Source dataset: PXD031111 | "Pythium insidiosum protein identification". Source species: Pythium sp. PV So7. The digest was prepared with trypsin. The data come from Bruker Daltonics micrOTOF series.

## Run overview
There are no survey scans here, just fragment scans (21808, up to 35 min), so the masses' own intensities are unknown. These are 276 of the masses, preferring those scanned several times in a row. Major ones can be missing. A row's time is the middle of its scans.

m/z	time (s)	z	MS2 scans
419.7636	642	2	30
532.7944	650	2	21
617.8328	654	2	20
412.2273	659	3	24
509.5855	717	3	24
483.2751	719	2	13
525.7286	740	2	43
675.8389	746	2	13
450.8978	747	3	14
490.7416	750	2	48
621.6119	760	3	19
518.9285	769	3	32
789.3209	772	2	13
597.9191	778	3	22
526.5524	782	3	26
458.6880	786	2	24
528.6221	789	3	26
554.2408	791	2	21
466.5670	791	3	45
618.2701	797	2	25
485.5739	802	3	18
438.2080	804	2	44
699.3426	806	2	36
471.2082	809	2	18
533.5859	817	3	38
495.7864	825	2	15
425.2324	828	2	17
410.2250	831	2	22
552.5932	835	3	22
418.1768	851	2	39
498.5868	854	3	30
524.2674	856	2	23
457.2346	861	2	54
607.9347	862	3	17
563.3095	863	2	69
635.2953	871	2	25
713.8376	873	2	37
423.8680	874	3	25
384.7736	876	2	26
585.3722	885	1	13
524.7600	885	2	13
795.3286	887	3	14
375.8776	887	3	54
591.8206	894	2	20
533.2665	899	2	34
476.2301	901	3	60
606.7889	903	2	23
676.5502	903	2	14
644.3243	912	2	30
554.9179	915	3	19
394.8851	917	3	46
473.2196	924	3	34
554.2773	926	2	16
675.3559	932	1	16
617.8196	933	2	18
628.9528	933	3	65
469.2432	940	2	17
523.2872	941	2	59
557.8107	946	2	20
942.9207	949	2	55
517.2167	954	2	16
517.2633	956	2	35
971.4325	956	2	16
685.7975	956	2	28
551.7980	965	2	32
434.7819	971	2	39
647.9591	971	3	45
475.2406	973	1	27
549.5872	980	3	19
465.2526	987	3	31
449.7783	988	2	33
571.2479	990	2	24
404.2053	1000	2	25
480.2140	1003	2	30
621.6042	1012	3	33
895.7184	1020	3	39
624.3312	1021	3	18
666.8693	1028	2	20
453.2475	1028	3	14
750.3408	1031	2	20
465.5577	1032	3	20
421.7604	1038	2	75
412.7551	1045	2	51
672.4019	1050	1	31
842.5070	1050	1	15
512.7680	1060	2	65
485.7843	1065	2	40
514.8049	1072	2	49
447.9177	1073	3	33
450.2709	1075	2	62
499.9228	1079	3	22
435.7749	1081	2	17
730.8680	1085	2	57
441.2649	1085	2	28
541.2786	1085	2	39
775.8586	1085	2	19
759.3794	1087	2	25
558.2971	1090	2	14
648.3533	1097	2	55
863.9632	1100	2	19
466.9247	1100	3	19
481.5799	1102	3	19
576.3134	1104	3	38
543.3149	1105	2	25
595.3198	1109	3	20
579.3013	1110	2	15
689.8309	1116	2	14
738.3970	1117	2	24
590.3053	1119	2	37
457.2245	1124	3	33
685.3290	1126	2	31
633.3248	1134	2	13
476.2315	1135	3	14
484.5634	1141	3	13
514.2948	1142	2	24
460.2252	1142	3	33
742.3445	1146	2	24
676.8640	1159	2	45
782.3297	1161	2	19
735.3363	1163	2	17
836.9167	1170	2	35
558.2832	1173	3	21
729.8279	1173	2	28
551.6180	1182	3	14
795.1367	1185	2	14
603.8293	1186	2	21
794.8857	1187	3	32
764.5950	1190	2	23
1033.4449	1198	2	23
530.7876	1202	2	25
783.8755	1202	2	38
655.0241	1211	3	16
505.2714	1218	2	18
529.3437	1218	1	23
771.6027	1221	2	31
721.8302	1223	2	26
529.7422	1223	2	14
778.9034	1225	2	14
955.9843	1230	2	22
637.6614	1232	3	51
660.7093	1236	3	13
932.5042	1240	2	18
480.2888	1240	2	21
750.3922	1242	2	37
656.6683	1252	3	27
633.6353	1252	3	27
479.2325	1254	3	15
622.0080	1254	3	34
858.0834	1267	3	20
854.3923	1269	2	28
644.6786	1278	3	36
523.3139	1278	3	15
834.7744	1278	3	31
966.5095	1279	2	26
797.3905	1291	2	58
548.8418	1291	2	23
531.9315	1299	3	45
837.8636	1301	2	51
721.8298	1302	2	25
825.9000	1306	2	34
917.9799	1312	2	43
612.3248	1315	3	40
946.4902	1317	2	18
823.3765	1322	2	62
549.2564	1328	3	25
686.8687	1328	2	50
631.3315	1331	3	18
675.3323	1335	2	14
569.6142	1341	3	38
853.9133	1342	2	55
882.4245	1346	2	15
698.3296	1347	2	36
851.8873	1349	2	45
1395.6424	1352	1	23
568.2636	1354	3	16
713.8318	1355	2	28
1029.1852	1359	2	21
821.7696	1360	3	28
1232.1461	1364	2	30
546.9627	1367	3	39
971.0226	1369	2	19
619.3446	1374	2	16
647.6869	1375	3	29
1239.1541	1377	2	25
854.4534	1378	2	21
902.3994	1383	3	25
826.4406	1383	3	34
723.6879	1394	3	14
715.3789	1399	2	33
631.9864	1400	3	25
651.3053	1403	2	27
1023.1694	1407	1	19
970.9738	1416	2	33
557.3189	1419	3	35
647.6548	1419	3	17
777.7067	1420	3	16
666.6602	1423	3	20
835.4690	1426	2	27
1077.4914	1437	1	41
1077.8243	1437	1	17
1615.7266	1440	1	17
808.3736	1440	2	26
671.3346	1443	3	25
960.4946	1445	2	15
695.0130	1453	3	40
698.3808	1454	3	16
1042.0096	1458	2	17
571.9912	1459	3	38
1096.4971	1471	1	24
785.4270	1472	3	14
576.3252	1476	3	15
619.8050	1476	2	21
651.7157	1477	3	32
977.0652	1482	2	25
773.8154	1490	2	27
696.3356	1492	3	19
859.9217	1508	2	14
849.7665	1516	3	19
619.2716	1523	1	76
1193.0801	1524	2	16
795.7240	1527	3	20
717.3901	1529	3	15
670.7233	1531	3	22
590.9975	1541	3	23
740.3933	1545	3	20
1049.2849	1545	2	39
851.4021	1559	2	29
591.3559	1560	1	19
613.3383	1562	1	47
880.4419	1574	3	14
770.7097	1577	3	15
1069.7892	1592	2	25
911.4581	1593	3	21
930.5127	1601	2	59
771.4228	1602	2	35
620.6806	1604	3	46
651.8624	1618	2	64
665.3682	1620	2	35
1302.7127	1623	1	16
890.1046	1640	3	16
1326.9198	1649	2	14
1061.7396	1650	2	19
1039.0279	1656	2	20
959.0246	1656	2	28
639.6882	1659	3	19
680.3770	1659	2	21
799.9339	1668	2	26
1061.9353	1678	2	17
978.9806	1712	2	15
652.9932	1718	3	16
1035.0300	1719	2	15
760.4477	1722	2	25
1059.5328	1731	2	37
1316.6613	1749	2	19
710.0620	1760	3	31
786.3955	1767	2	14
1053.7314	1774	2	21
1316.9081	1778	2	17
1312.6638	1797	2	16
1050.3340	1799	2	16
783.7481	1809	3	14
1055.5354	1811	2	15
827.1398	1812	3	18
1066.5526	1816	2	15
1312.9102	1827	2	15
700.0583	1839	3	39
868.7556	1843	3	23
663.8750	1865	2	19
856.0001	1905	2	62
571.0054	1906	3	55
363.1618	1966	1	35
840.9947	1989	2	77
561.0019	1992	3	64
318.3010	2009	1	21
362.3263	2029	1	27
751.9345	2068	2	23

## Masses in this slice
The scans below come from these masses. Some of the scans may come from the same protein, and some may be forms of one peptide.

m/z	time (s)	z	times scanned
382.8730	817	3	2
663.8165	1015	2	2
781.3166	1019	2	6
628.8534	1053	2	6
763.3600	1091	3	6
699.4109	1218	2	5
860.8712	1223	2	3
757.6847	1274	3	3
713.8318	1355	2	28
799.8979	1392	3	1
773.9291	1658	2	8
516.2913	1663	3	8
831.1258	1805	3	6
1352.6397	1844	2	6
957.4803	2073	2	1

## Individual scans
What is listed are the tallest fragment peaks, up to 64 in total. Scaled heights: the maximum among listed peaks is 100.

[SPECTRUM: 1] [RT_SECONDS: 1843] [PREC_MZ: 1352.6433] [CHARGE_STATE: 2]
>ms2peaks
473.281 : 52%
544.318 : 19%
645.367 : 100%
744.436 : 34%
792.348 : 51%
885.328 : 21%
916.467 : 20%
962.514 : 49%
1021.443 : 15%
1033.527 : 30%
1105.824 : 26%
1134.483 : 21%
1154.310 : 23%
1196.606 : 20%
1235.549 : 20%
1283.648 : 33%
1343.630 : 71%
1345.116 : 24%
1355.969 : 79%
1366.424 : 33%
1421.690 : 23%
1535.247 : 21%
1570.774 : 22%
Best hit: DTGFSQGVNDLTWSYASMVTANLAR (90%)
From: glucan 1,4-alpha-glucosidase (P43SY_011123, A0AAD5Q4I3, Pythium insidiosum)
Annotation: 645.367 is y(6), 1343.630 is precursor-H2O^2+, 473.281 is y(4), 792.348 is b(8), 962.514 is y(9), 744.436 is y(7), 1283.648 is y(12), 1570.774 is y(14), 1235.549 is b(12), 1196.606 is y(11), 544.318 is y(5)

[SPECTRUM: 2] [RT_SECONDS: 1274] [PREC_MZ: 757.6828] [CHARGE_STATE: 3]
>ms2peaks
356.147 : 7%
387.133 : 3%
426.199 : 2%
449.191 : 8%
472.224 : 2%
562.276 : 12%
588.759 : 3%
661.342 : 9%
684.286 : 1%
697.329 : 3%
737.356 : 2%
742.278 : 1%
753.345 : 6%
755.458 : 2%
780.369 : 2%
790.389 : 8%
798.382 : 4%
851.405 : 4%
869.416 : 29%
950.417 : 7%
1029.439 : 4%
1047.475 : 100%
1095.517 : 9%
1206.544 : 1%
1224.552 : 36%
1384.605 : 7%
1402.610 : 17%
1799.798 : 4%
Best hit: C(+39.99)SLKPGATAPEEPC(+57.02)EVIC(+57.02)NR (70%) / something else (30%)
From: phosphoethanolamine N-methyltransferase (P43SY_008052, A0AAD5LRS7, Pythium insidiosum), if the peptide is right
Annotation: 1047.475 is y(8), 1224.552 is b(12), 869.416 is b(9), 1402.610 is y(11), 562.276 is y(4), 661.342 is y(5), 1095.517 is b(11), 449.191 is y(3), 790.389 is y(6), 950.417 is y(7), 1384.605 is y(11)-H2O, 356.147 is int(PEE), 1799.798 is y(16), 851.405 is b(9)-H2O, 798.382 is b(8), 697.329 is b(7), 588.759 is y(9)^2+, 387.133 is int(EPC(+57.02)), 472.224 is b(4), 780.369 is b(8)-H2O, 1206.544 is b(12)-H2O

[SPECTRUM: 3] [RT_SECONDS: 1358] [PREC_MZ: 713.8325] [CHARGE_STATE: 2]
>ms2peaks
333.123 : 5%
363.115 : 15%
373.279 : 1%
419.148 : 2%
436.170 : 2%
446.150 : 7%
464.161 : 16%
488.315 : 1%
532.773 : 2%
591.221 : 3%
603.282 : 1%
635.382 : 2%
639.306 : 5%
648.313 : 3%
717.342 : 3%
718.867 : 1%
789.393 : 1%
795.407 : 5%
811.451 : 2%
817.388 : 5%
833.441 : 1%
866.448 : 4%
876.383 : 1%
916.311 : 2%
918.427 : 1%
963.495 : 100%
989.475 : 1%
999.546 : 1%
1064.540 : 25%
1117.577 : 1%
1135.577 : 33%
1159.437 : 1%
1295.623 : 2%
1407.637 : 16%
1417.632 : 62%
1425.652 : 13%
Best hit: no peptide assigned

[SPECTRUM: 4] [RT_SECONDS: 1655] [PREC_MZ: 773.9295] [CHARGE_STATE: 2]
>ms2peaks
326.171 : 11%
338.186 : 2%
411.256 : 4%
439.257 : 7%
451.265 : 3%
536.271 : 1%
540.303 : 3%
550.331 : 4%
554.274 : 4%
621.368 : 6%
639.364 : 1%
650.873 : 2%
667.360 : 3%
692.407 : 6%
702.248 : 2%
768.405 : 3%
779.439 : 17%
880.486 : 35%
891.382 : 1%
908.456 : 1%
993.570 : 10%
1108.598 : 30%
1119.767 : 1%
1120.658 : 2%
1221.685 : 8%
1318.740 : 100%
Best hit: unknown

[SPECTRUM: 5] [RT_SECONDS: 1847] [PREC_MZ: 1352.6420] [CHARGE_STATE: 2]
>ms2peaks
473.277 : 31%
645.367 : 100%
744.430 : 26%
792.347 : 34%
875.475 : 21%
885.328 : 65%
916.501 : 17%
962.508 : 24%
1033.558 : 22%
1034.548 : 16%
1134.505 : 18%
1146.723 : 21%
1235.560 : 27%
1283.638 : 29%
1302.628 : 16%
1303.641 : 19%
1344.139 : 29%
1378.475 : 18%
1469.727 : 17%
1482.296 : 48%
The same precursor as scan 1 and at about the same time. Recurring here: that scan's b(8), b(12), y(4), y(6), y(7), y(9) and y(12).
Best hit: DTGFSQGVNDLTWSYASMVTANLAR (90%)
From: glucan 1,4-alpha-glucosidase (P43SY_011123, A0AAD5Q4I3, Pythium insidiosum)
Annotation: 645.367 is y(6), 792.347 is b(8), 473.277 is y(4), 1344.139 is precursor-NH3^2+, 1283.638 is y(12), 1235.560 is b(12), 744.430 is y(7), 962.508 is y(9), 1033.558 is y(10), 875.475 is y(8), 1134.505 is b(11), 1469.727 is y(13)

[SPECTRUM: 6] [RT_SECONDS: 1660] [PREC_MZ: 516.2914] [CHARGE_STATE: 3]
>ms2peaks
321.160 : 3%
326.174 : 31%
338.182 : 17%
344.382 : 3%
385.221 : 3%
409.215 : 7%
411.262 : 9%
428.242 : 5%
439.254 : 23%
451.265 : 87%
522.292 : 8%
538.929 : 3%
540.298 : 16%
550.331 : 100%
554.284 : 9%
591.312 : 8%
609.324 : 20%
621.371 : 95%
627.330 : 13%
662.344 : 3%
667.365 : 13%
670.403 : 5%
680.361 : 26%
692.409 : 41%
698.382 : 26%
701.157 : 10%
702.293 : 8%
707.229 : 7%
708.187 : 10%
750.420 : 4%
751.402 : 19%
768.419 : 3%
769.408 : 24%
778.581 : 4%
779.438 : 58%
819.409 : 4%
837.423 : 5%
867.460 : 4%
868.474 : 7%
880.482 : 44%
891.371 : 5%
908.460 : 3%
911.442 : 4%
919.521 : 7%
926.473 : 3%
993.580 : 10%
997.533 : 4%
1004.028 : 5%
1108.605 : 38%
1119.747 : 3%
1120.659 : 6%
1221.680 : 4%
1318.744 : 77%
Best hit: no reliable match

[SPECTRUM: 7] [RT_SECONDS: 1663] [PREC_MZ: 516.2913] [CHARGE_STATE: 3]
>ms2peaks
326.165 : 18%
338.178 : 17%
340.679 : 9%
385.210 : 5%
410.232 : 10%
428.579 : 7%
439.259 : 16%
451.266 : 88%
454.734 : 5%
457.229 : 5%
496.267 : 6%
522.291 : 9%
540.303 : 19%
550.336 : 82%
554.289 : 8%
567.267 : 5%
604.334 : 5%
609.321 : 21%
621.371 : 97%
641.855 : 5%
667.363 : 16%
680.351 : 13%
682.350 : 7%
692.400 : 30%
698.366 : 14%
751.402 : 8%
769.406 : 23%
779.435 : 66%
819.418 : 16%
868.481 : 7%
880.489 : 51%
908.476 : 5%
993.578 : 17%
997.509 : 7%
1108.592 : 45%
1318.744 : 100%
Best hit: no reliable match

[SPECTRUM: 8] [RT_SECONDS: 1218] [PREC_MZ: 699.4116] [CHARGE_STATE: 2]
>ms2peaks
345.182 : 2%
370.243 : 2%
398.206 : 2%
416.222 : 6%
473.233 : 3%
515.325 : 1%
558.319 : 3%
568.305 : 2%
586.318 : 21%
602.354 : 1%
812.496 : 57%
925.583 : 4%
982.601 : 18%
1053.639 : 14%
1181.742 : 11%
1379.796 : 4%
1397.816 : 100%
Best hit: TDKAGLPLSVAIGR (99%)
From: glucan 1,4-alpha-glucosidase (P43SY_011123, A0AAD5Q4I3, Pythium insidiosum)
Annotation: 1397.816 is precursor, 812.496 is y(8), 586.318 is b(6), 982.601 is y(10), 1053.639 is y(11), 1181.742 is y(12), 925.583 is y(9), 473.233 is b(5), 370.243 is int(KAGL), 398.206 is b(4)-H2O, 568.305 is b(6)-H2O, 345.182 is b(3), 515.325 is y(5), 602.354 is y(6)

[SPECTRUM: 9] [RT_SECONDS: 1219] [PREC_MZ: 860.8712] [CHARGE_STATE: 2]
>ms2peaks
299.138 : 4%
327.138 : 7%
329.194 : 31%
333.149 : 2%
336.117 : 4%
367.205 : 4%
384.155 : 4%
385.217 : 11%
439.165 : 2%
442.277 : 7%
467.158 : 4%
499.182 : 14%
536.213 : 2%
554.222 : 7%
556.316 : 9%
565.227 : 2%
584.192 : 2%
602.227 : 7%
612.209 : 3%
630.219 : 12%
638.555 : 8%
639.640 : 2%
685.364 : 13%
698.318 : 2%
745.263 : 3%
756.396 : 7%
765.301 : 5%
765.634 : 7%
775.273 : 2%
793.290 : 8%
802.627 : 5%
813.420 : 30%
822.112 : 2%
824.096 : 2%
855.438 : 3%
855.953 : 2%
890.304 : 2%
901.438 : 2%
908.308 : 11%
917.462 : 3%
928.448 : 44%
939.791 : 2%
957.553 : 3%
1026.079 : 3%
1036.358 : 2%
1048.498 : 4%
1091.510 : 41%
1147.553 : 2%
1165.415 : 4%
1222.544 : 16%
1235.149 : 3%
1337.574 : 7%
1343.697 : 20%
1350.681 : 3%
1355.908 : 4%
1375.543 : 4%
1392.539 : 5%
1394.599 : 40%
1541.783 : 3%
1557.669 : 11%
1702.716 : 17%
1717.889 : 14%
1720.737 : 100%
Best hit: YYGDMYDGAENLPGR (99%)
From: glucan 1,4-alpha-glucosidase (P43SY_011123, A0AAD5Q4I3, Pythium insidiosum)
Annotation: 928.448 is y(9), 1091.510 is y(10), 1394.599 is y(13), 329.194 is y(3), 813.420 is y(8), 1222.544 is y(11), 499.182 is b(4), 685.364 is y(6), 630.219 is b(5), 908.308 is b(7), 1557.669 is y(14), 556.316 is y(5), 793.290 is b(6), 327.138 is b(2), 442.277 is y(4), 602.227 is a(5), 1337.574 is y(12), 756.396 is y(7), 1392.539 is b(12), 384.155 is b(3), 467.158 is int(YGDM), 1165.415 is b(10), 299.138 is a(2), 336.117 is int(YGD), 612.209 is b(5)-H2O, 890.304 is b(7)-H2O, 1036.358 is b(9), 775.273 is b(6)-H2O

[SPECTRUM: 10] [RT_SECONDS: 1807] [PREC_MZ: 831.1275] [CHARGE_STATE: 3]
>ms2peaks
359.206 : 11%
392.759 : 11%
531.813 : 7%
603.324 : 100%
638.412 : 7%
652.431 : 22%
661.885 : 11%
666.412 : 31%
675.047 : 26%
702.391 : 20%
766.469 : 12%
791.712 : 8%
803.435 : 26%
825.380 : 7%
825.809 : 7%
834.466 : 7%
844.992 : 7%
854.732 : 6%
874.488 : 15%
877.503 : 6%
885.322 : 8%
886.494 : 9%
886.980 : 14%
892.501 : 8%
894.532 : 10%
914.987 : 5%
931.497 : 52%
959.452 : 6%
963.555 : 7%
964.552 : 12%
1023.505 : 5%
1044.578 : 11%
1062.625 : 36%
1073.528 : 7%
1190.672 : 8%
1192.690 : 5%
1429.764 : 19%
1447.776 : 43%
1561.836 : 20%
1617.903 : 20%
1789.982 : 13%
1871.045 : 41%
Best hit: TPLLAGLPEAVQQELGATVPFPSR (99%)
From: 3-hydroxyacyl-CoA dehydrogenase type-2 (P43SY_003125, A0AAD5QEC3, Pythium insidiosum)
Annotation: 603.324 is y(5), 931.497 is y(9), 1447.776 is b(14), 1871.045 is b(19)-H2O, 1062.625 is b(11), 666.412 is b(7), 803.435 is y(7), 702.391 is y(6), 1617.903 is b(16), 1429.764 is y(13), 874.488 is y(8), 1789.982 is b(18), 359.206 is y(3), 1044.578 is y(10), 892.501 is b(9), 1190.672 is b(12), 963.555 is b(10)

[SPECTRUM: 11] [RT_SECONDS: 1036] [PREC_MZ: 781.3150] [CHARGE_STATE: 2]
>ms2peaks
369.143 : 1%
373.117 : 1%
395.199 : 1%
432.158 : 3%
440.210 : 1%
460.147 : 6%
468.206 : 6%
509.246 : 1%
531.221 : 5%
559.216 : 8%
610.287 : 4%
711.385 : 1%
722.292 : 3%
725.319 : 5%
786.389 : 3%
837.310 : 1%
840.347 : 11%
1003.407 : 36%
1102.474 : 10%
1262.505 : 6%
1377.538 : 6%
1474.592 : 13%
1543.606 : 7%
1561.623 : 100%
Best hit: unidentified

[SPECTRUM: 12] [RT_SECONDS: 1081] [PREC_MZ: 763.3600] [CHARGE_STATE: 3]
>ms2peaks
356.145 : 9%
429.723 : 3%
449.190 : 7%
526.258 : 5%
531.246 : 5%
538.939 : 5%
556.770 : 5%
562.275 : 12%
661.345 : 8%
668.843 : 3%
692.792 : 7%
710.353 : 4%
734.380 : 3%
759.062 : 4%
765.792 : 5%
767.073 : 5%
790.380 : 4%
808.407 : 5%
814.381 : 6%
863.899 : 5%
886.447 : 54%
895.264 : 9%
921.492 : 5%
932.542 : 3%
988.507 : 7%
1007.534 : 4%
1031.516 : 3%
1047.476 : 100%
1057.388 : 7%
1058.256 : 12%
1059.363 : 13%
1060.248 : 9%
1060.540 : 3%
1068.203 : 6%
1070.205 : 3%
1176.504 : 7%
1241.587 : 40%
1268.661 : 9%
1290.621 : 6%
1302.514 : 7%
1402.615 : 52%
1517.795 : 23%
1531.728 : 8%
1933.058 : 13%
Best hit: C(+57.02)SLKPGATAPEEPC(+57.02)EVIC(+57.02)NR (90%)
From: phosphoethanolamine N-methyltransferase (P43SY_008052, A0AAD5LRS7, Pythium insidiosum)
Annotation: 1047.476 is y(8), 886.447 is b(9), 1402.615 is y(11), 1241.587 is b(12), 562.275 is y(4), 356.145 is int(PEE), 661.345 is y(5), 692.792 is y(11)-H2O^2+, 449.190 is y(3), 1176.504 is y(9), 556.770 is b(11)^2+, 863.899 is b(16)^2+, 790.380 is y(6)

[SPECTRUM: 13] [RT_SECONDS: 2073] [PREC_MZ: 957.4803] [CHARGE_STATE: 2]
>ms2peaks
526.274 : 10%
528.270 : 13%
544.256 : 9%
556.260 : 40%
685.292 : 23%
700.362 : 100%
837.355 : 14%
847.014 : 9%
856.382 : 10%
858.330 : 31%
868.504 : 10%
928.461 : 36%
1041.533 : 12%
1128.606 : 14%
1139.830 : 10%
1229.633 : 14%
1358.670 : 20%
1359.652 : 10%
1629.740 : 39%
Best hit: LPESD(+14.02)ETRVQYPFYR (25%) / LPE(+14.02)SDETRVQYPFYR (15%) / something else (60%)
The fragments leave the site open.
From: Sulfatase N-terminal domain-containing protein (P43SY_007675, A0AAD5QAM3, Pythium insidiosum), if the peptide is right
Annotation (best match): 556.260 is b(5), 685.292 is b(6), 1358.670 is y(10), 1128.606 is y(8), 1229.633 is y(9), 1041.533 is b(9), 856.382 is y(6)-NH3

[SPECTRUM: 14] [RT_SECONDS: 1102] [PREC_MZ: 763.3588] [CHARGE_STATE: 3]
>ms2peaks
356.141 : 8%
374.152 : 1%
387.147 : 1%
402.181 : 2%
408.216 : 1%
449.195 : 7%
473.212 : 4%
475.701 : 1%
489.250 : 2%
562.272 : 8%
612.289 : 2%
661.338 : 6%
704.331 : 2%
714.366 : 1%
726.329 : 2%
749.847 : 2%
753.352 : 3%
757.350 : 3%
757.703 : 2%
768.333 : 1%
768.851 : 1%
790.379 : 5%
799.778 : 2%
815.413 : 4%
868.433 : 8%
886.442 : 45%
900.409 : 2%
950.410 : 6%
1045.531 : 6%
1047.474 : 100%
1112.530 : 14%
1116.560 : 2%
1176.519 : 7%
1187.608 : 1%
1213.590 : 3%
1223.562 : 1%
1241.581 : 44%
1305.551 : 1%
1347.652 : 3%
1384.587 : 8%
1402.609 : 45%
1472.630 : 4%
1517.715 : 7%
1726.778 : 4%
Same precursor as scan 12 and at about the same time. The peaks in common include that scan's b(12), y(3), y(4), y(5), y(6), y(8), y(9) and y(11).
Best hit: C(+57.02)SLKPGATAPEEPC(+57.02)EVIC(+57.02)NR (99%)
From: phosphoethanolamine N-methyltransferase (P43SY_008052, A0AAD5LRS7, Pythium insidiosum)
Annotation: 1047.474 is y(8), 1402.609 is y(11), 886.442 is b(9), 1241.581 is b(12), 1112.530 is b(11), 868.433 is b(9)-H2O, 1384.587 is y(11)-H2O, 562.272 is y(4), 1176.519 is y(9), 449.195 is y(3), 661.338 is y(5), 950.410 is y(7), 790.379 is y(6), 1726.778 is b(16), 815.413 is b(8), 1213.590 is a(12), 757.350 is precursor-H2O^3+, 489.250 is b(4), 900.409 is y(16)^2+, 612.289 is b(12)-H2O^2+, 749.847 is b(14)^2+, 714.366 is b(7), 1305.551 is y(10), 1223.562 is b(12)-H2O

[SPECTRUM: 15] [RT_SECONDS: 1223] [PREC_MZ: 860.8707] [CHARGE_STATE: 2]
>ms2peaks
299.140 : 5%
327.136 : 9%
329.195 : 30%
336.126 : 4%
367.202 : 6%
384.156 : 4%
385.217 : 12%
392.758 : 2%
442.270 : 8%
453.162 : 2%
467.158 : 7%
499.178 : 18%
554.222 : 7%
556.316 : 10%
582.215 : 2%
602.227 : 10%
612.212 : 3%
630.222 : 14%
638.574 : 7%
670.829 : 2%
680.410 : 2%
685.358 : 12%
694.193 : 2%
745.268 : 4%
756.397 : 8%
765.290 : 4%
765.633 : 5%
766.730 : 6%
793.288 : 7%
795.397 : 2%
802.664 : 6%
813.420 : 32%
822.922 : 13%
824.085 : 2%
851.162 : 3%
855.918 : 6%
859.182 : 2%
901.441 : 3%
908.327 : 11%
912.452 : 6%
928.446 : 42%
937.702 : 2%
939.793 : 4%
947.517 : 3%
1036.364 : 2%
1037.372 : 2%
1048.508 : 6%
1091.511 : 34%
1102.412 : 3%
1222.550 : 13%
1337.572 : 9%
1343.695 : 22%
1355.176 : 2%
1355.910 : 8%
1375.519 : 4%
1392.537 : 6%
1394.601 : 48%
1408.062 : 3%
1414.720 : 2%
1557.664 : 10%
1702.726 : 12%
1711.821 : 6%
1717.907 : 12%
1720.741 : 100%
Same precursor as scan 9 and at about the same time. Shared peaks include scan 9's y(7), y(8), y(9), y(10), y(11), y(12), y(13) and y(14).
Best hit: YYGDMYDGAENLPGR (99%)
From: glucan 1,4-alpha-glucosidase (P43SY_011123, A0AAD5Q4I3, Pythium insidiosum)
Annotation: 1394.601 is y(13), 928.446 is y(9), 1091.511 is y(10), 813.420 is y(8), 329.195 is y(3), 499.178 is b(4), 630.222 is b(5), 1222.550 is y(11), 685.358 is y(6), 908.327 is b(7), 556.316 is y(5), 602.227 is a(5), 1557.664 is y(14), 327.136 is b(2), 1337.572 is y(12), 442.270 is y(4), 756.397 is y(7), 467.158 is int(YGDM), 793.288 is b(6), 1392.537 is b(12), 299.140 is a(2), 765.290 is a(6), 384.156 is b(3), 1375.519 is b(12)-NH3, 612.212 is b(5)-H2O, 1036.364 is b(9), 1037.372 is b(9) isotope, 795.397 is y(8)-H2O

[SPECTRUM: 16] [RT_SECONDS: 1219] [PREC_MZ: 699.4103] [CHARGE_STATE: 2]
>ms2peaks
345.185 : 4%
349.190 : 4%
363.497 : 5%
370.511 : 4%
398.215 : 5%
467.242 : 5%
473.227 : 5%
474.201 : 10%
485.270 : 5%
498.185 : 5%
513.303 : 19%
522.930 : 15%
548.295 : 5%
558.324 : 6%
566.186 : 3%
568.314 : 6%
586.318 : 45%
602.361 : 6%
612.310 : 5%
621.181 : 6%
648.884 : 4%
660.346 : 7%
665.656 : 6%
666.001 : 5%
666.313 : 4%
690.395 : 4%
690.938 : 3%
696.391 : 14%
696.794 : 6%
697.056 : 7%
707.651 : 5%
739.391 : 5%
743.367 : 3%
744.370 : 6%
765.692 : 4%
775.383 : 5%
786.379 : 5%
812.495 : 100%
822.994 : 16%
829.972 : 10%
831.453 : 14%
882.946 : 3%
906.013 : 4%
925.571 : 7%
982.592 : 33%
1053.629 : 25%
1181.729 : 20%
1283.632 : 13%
The same precursor as scan 8 and at about the same time. Shared peaks include scan 8's b(5), b(6), y(6), y(8), y(9), y(10), y(11) and y(12).
Best hit: TDKAGLPLSVAIGR (99%)
From: glucan 1,4-alpha-glucosidase (P43SY_011123, A0AAD5Q4I3, Pythium insidiosum)
Annotation: 812.495 is y(8), 586.318 is b(6), 982.592 is y(10), 1053.629 is y(11), 1181.729 is y(12), 925.571 is y(9), 558.324 is a(6), 602.361 is y(6), 568.314 is b(6)-H2O, 473.227 is b(5), 648.884 is y(13)^2+, 690.395 is precursor-H2O^2+

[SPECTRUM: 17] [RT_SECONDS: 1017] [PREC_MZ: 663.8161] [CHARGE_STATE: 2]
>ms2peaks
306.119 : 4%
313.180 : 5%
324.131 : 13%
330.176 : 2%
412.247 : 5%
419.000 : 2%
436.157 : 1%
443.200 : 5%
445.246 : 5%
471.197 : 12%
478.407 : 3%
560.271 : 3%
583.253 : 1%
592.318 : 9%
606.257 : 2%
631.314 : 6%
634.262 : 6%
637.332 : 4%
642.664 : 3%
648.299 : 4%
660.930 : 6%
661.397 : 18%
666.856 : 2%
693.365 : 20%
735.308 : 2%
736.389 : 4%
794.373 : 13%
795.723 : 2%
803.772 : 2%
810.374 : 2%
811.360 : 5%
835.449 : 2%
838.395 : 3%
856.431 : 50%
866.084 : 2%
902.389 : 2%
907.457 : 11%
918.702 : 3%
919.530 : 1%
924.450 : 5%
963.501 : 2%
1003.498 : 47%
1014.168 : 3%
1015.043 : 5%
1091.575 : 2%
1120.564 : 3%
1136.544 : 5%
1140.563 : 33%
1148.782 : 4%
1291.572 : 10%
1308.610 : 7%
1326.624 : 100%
Best hit: GEHFYTFAAQR (99%)
From: glucan 1,4-alpha-glucosidase (P43SY_011123, A0AAD5Q4I3, Pythium insidiosum)
Annotation: 1326.624 is precursor, 856.431 is y(7), 1003.498 is y(8), 1140.563 is y(9), 693.365 is y(6), 324.131 is b(3), 471.197 is b(4), 592.318 is y(5), 634.262 is b(5), 443.200 is a(4), 445.246 is y(4), 306.119 is b(3)-H2O, 735.308 is b(6)

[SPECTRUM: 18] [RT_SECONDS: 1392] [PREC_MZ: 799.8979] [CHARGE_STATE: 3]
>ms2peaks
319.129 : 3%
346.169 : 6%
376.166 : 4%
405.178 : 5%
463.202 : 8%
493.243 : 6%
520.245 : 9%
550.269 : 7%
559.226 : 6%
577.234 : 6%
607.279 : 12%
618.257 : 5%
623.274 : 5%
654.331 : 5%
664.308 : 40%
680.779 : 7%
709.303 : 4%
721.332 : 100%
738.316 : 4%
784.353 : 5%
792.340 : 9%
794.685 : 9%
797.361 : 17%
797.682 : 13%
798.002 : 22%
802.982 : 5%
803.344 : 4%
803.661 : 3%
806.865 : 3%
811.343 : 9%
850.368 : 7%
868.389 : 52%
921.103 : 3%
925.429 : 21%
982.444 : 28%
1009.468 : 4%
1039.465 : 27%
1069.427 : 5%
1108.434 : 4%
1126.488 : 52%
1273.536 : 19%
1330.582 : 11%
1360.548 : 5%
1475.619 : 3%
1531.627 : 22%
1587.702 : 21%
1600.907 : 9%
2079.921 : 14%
Best hit: unassigned
Some peaks fit a peptide that may have been co-isolated: GGGFGGGSSFGGGSGFSGGGFGGGGFGGGR (3+, m/z 800.35): 577.234 is b(8), 925.429 is y(11), 982.444 is y(12), 1039.465 is y(13), 1069.427 is b(14), 1360.548 is b(17), 1531.627 is b(20)

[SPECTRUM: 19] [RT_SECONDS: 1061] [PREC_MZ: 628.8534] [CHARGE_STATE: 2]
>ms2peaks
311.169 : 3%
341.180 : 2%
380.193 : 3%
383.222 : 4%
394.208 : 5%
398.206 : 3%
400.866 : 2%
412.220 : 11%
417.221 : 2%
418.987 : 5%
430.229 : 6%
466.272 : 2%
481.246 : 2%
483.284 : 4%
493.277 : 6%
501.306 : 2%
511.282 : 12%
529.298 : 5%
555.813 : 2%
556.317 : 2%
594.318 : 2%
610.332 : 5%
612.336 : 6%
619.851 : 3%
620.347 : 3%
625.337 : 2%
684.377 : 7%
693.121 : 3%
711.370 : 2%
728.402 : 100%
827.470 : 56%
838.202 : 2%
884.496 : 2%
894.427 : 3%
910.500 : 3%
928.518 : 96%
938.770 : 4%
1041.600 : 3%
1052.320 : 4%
Best hit: AGSITVTPLNQR (90%)
From: glucan 1,4-alpha-glucosidase (P43SY_011123, A0AAD5Q4I3, Pythium insidiosum)
Annotation: 728.402 is y(6), 928.518 is y(8), 827.470 is y(7), 511.282 is b(6)-H2O, 412.220 is b(5)-H2O, 430.229 is b(5), 612.336 is b(7)-H2O, 529.298 is b(6), 610.332 is y(5)-NH3, 910.500 is y(8)-H2O, 311.169 is b(4)-H2O, 1041.600 is y(9), 417.221 is y(3), 711.370 is y(6)-NH3, 556.317 is y(10)-H2O^2+ isotope, 555.813 is y(10)-H2O^2+

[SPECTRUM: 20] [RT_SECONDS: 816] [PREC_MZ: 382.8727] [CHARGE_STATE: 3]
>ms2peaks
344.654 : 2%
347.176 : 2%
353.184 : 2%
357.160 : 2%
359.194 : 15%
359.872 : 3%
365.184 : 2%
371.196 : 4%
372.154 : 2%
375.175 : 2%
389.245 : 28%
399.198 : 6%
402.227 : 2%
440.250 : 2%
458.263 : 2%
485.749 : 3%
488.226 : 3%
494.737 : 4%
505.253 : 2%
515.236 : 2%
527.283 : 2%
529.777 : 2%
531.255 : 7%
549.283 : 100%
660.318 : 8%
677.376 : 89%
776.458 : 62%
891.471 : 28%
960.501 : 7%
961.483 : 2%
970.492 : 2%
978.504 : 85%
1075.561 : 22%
Best hit: APSDVKC(+57.02)TLR (99%)
From: phosphoethanolamine N-methyltransferase (P43SY_008052, A0AAD5LRS7, Pythium insidiosum)
Annotation: 549.283 is y(4), 677.376 is y(5), 978.504 is y(8), 891.471 is y(7), 389.245 is y(3), 1075.561 is y(9), 960.501 is y(8)-H2O, 527.283 is int(PSDVK), 961.483 is y(8)-NH3

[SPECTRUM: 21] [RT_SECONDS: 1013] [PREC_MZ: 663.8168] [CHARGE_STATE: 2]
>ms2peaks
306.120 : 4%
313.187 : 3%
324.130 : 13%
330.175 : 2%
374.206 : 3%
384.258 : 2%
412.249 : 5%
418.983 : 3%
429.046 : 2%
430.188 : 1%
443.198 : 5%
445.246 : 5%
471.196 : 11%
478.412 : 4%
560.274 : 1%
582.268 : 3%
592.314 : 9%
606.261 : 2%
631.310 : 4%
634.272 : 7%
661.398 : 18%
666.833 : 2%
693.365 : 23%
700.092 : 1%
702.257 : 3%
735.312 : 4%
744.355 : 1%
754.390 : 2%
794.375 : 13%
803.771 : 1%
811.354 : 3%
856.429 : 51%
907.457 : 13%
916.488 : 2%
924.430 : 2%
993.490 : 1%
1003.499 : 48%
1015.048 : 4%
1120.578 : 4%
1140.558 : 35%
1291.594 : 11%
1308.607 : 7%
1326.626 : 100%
Same precursor as scan 17 and at about the same time. Recurring here: scan 17's b(5), b(6), y(4), y(5), y(6), y(7), y(8) and y(9).
Best hit: GEHFYTFAAQR (99%)
From: glucan 1,4-alpha-glucosidase (P43SY_011123, A0AAD5Q4I3, Pythium insidiosum)
Annotation: 1326.626 is precursor, 856.429 is y(7), 1003.499 is y(8), 1140.558 is y(9), 693.365 is y(6), 324.130 is b(3), 471.196 is b(4), 592.314 is y(5), 634.272 is b(5), 445.246 is y(4), 306.120 is b(3)-H2O, 735.312 is b(6)

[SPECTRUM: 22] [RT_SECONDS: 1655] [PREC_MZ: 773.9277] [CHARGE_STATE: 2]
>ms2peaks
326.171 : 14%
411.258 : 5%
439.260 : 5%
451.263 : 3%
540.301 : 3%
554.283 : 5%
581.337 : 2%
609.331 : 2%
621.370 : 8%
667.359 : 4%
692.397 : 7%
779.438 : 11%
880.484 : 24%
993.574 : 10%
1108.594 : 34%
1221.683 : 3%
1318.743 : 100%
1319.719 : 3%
Best hit: unknown

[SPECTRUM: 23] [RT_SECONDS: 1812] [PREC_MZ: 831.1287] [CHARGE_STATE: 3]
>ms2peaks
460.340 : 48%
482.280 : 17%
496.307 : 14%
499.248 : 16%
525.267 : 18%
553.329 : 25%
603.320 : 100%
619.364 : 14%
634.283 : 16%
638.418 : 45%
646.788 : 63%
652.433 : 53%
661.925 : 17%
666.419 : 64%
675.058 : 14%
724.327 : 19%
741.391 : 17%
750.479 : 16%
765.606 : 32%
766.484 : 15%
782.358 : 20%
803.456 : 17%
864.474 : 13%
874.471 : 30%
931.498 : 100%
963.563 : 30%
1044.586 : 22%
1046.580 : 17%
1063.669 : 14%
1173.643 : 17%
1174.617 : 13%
The same precursor as scan 10 and at about the same time. The peaks in common include that scan's b(7), b(10), y(5), y(8), y(9) and y(10).
Best hit: TPLLAGLPEAVQQELGATVPFPSR (90%)
From: 3-hydroxyacyl-CoA dehydrogenase type-2 (P43SY_003125, A0AAD5QEC3, Pythium insidiosum)
Annotation: 931.498 is y(9), 603.320 is y(5), 666.419 is b(7), 874.471 is y(8), 963.563 is b(10), 553.329 is b(6), 1044.586 is y(10), 525.267 is int(PEAVQ), 1173.643 is y(11), 803.456 is y(7), 499.248 is int(QQEL), 496.307 is b(5)

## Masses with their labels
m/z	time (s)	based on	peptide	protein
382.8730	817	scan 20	APSDVKC(+57.02)TLR	phosphoethanolamine N-methyltransferase (A0AAD5LRS7)
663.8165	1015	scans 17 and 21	GEHFYTFAAQR	glucan 1,4-alpha-glucosidase (A0AAD5Q4I3)
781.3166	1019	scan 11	not assigned	-
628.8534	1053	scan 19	AGSITVTPLNQR	glucan 1,4-alpha-glucosidase (A0AAD5Q4I3)
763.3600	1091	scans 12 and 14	C(+57.02)SLKPGATAPEEPC(+57.02)EVIC(+57.02)NR	phosphoethanolamine N-methyltransferase (A0AAD5LRS7)
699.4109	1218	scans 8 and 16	TDKAGLPLSVAIGR	glucan 1,4-alpha-glucosidase (A0AAD5Q4I3)
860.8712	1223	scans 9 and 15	YYGDMYDGAENLPGR	glucan 1,4-alpha-glucosidase (A0AAD5Q4I3)
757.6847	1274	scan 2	C(+39.99)SLKPGATAPEEPC(+57.02)EVIC(+57.02)NR (uncertain)	phosphoethanolamine N-methyltransferase (A0AAD5LRS7), if the peptide is right
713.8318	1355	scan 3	not assigned	-
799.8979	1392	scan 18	not assigned	-
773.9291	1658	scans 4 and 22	not assigned	-
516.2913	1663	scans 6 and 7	not assigned	-
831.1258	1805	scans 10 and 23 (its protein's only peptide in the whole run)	TPLLAGLPEAVQQELGATVPFPSR	3-hydroxyacyl-CoA dehydrogenase type-2 (A0AAD5QEC3) (rests on one peptide)
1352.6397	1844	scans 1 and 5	DTGFSQGVNDLTWSYASMVTANLAR	glucan 1,4-alpha-glucosidase (A0AAD5Q4I3)
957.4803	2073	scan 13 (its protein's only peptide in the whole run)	LPESD(+14.02)ETRVQYPFYR (only a guess)	Sulfatase N-terminal domain-containing protein (A0AAD5QAM3), if the peptide is right (rests on one peptide)

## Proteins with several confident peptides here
- Scans 1, 5, 8, 9, 15, 16, 17, 19 and 21: 5 peptides of glucan 1,4-alpha-glucosidase (P43SY_011123, A0AAD5Q4I3, Pythium insidiosum). These scans cover residues 122-132, 233-261, 287-298 and 359-383 of its 392 residues.
- Scans 12, 14 and 20: 2 peptides of phosphoethanolamine N-methyltransferase (P43SY_008052, A0AAD5LRS7, Pythium insidiosum). These scans cover residues 49-58 and 60-79 of its 887 residues. Scan 2 may belong here too.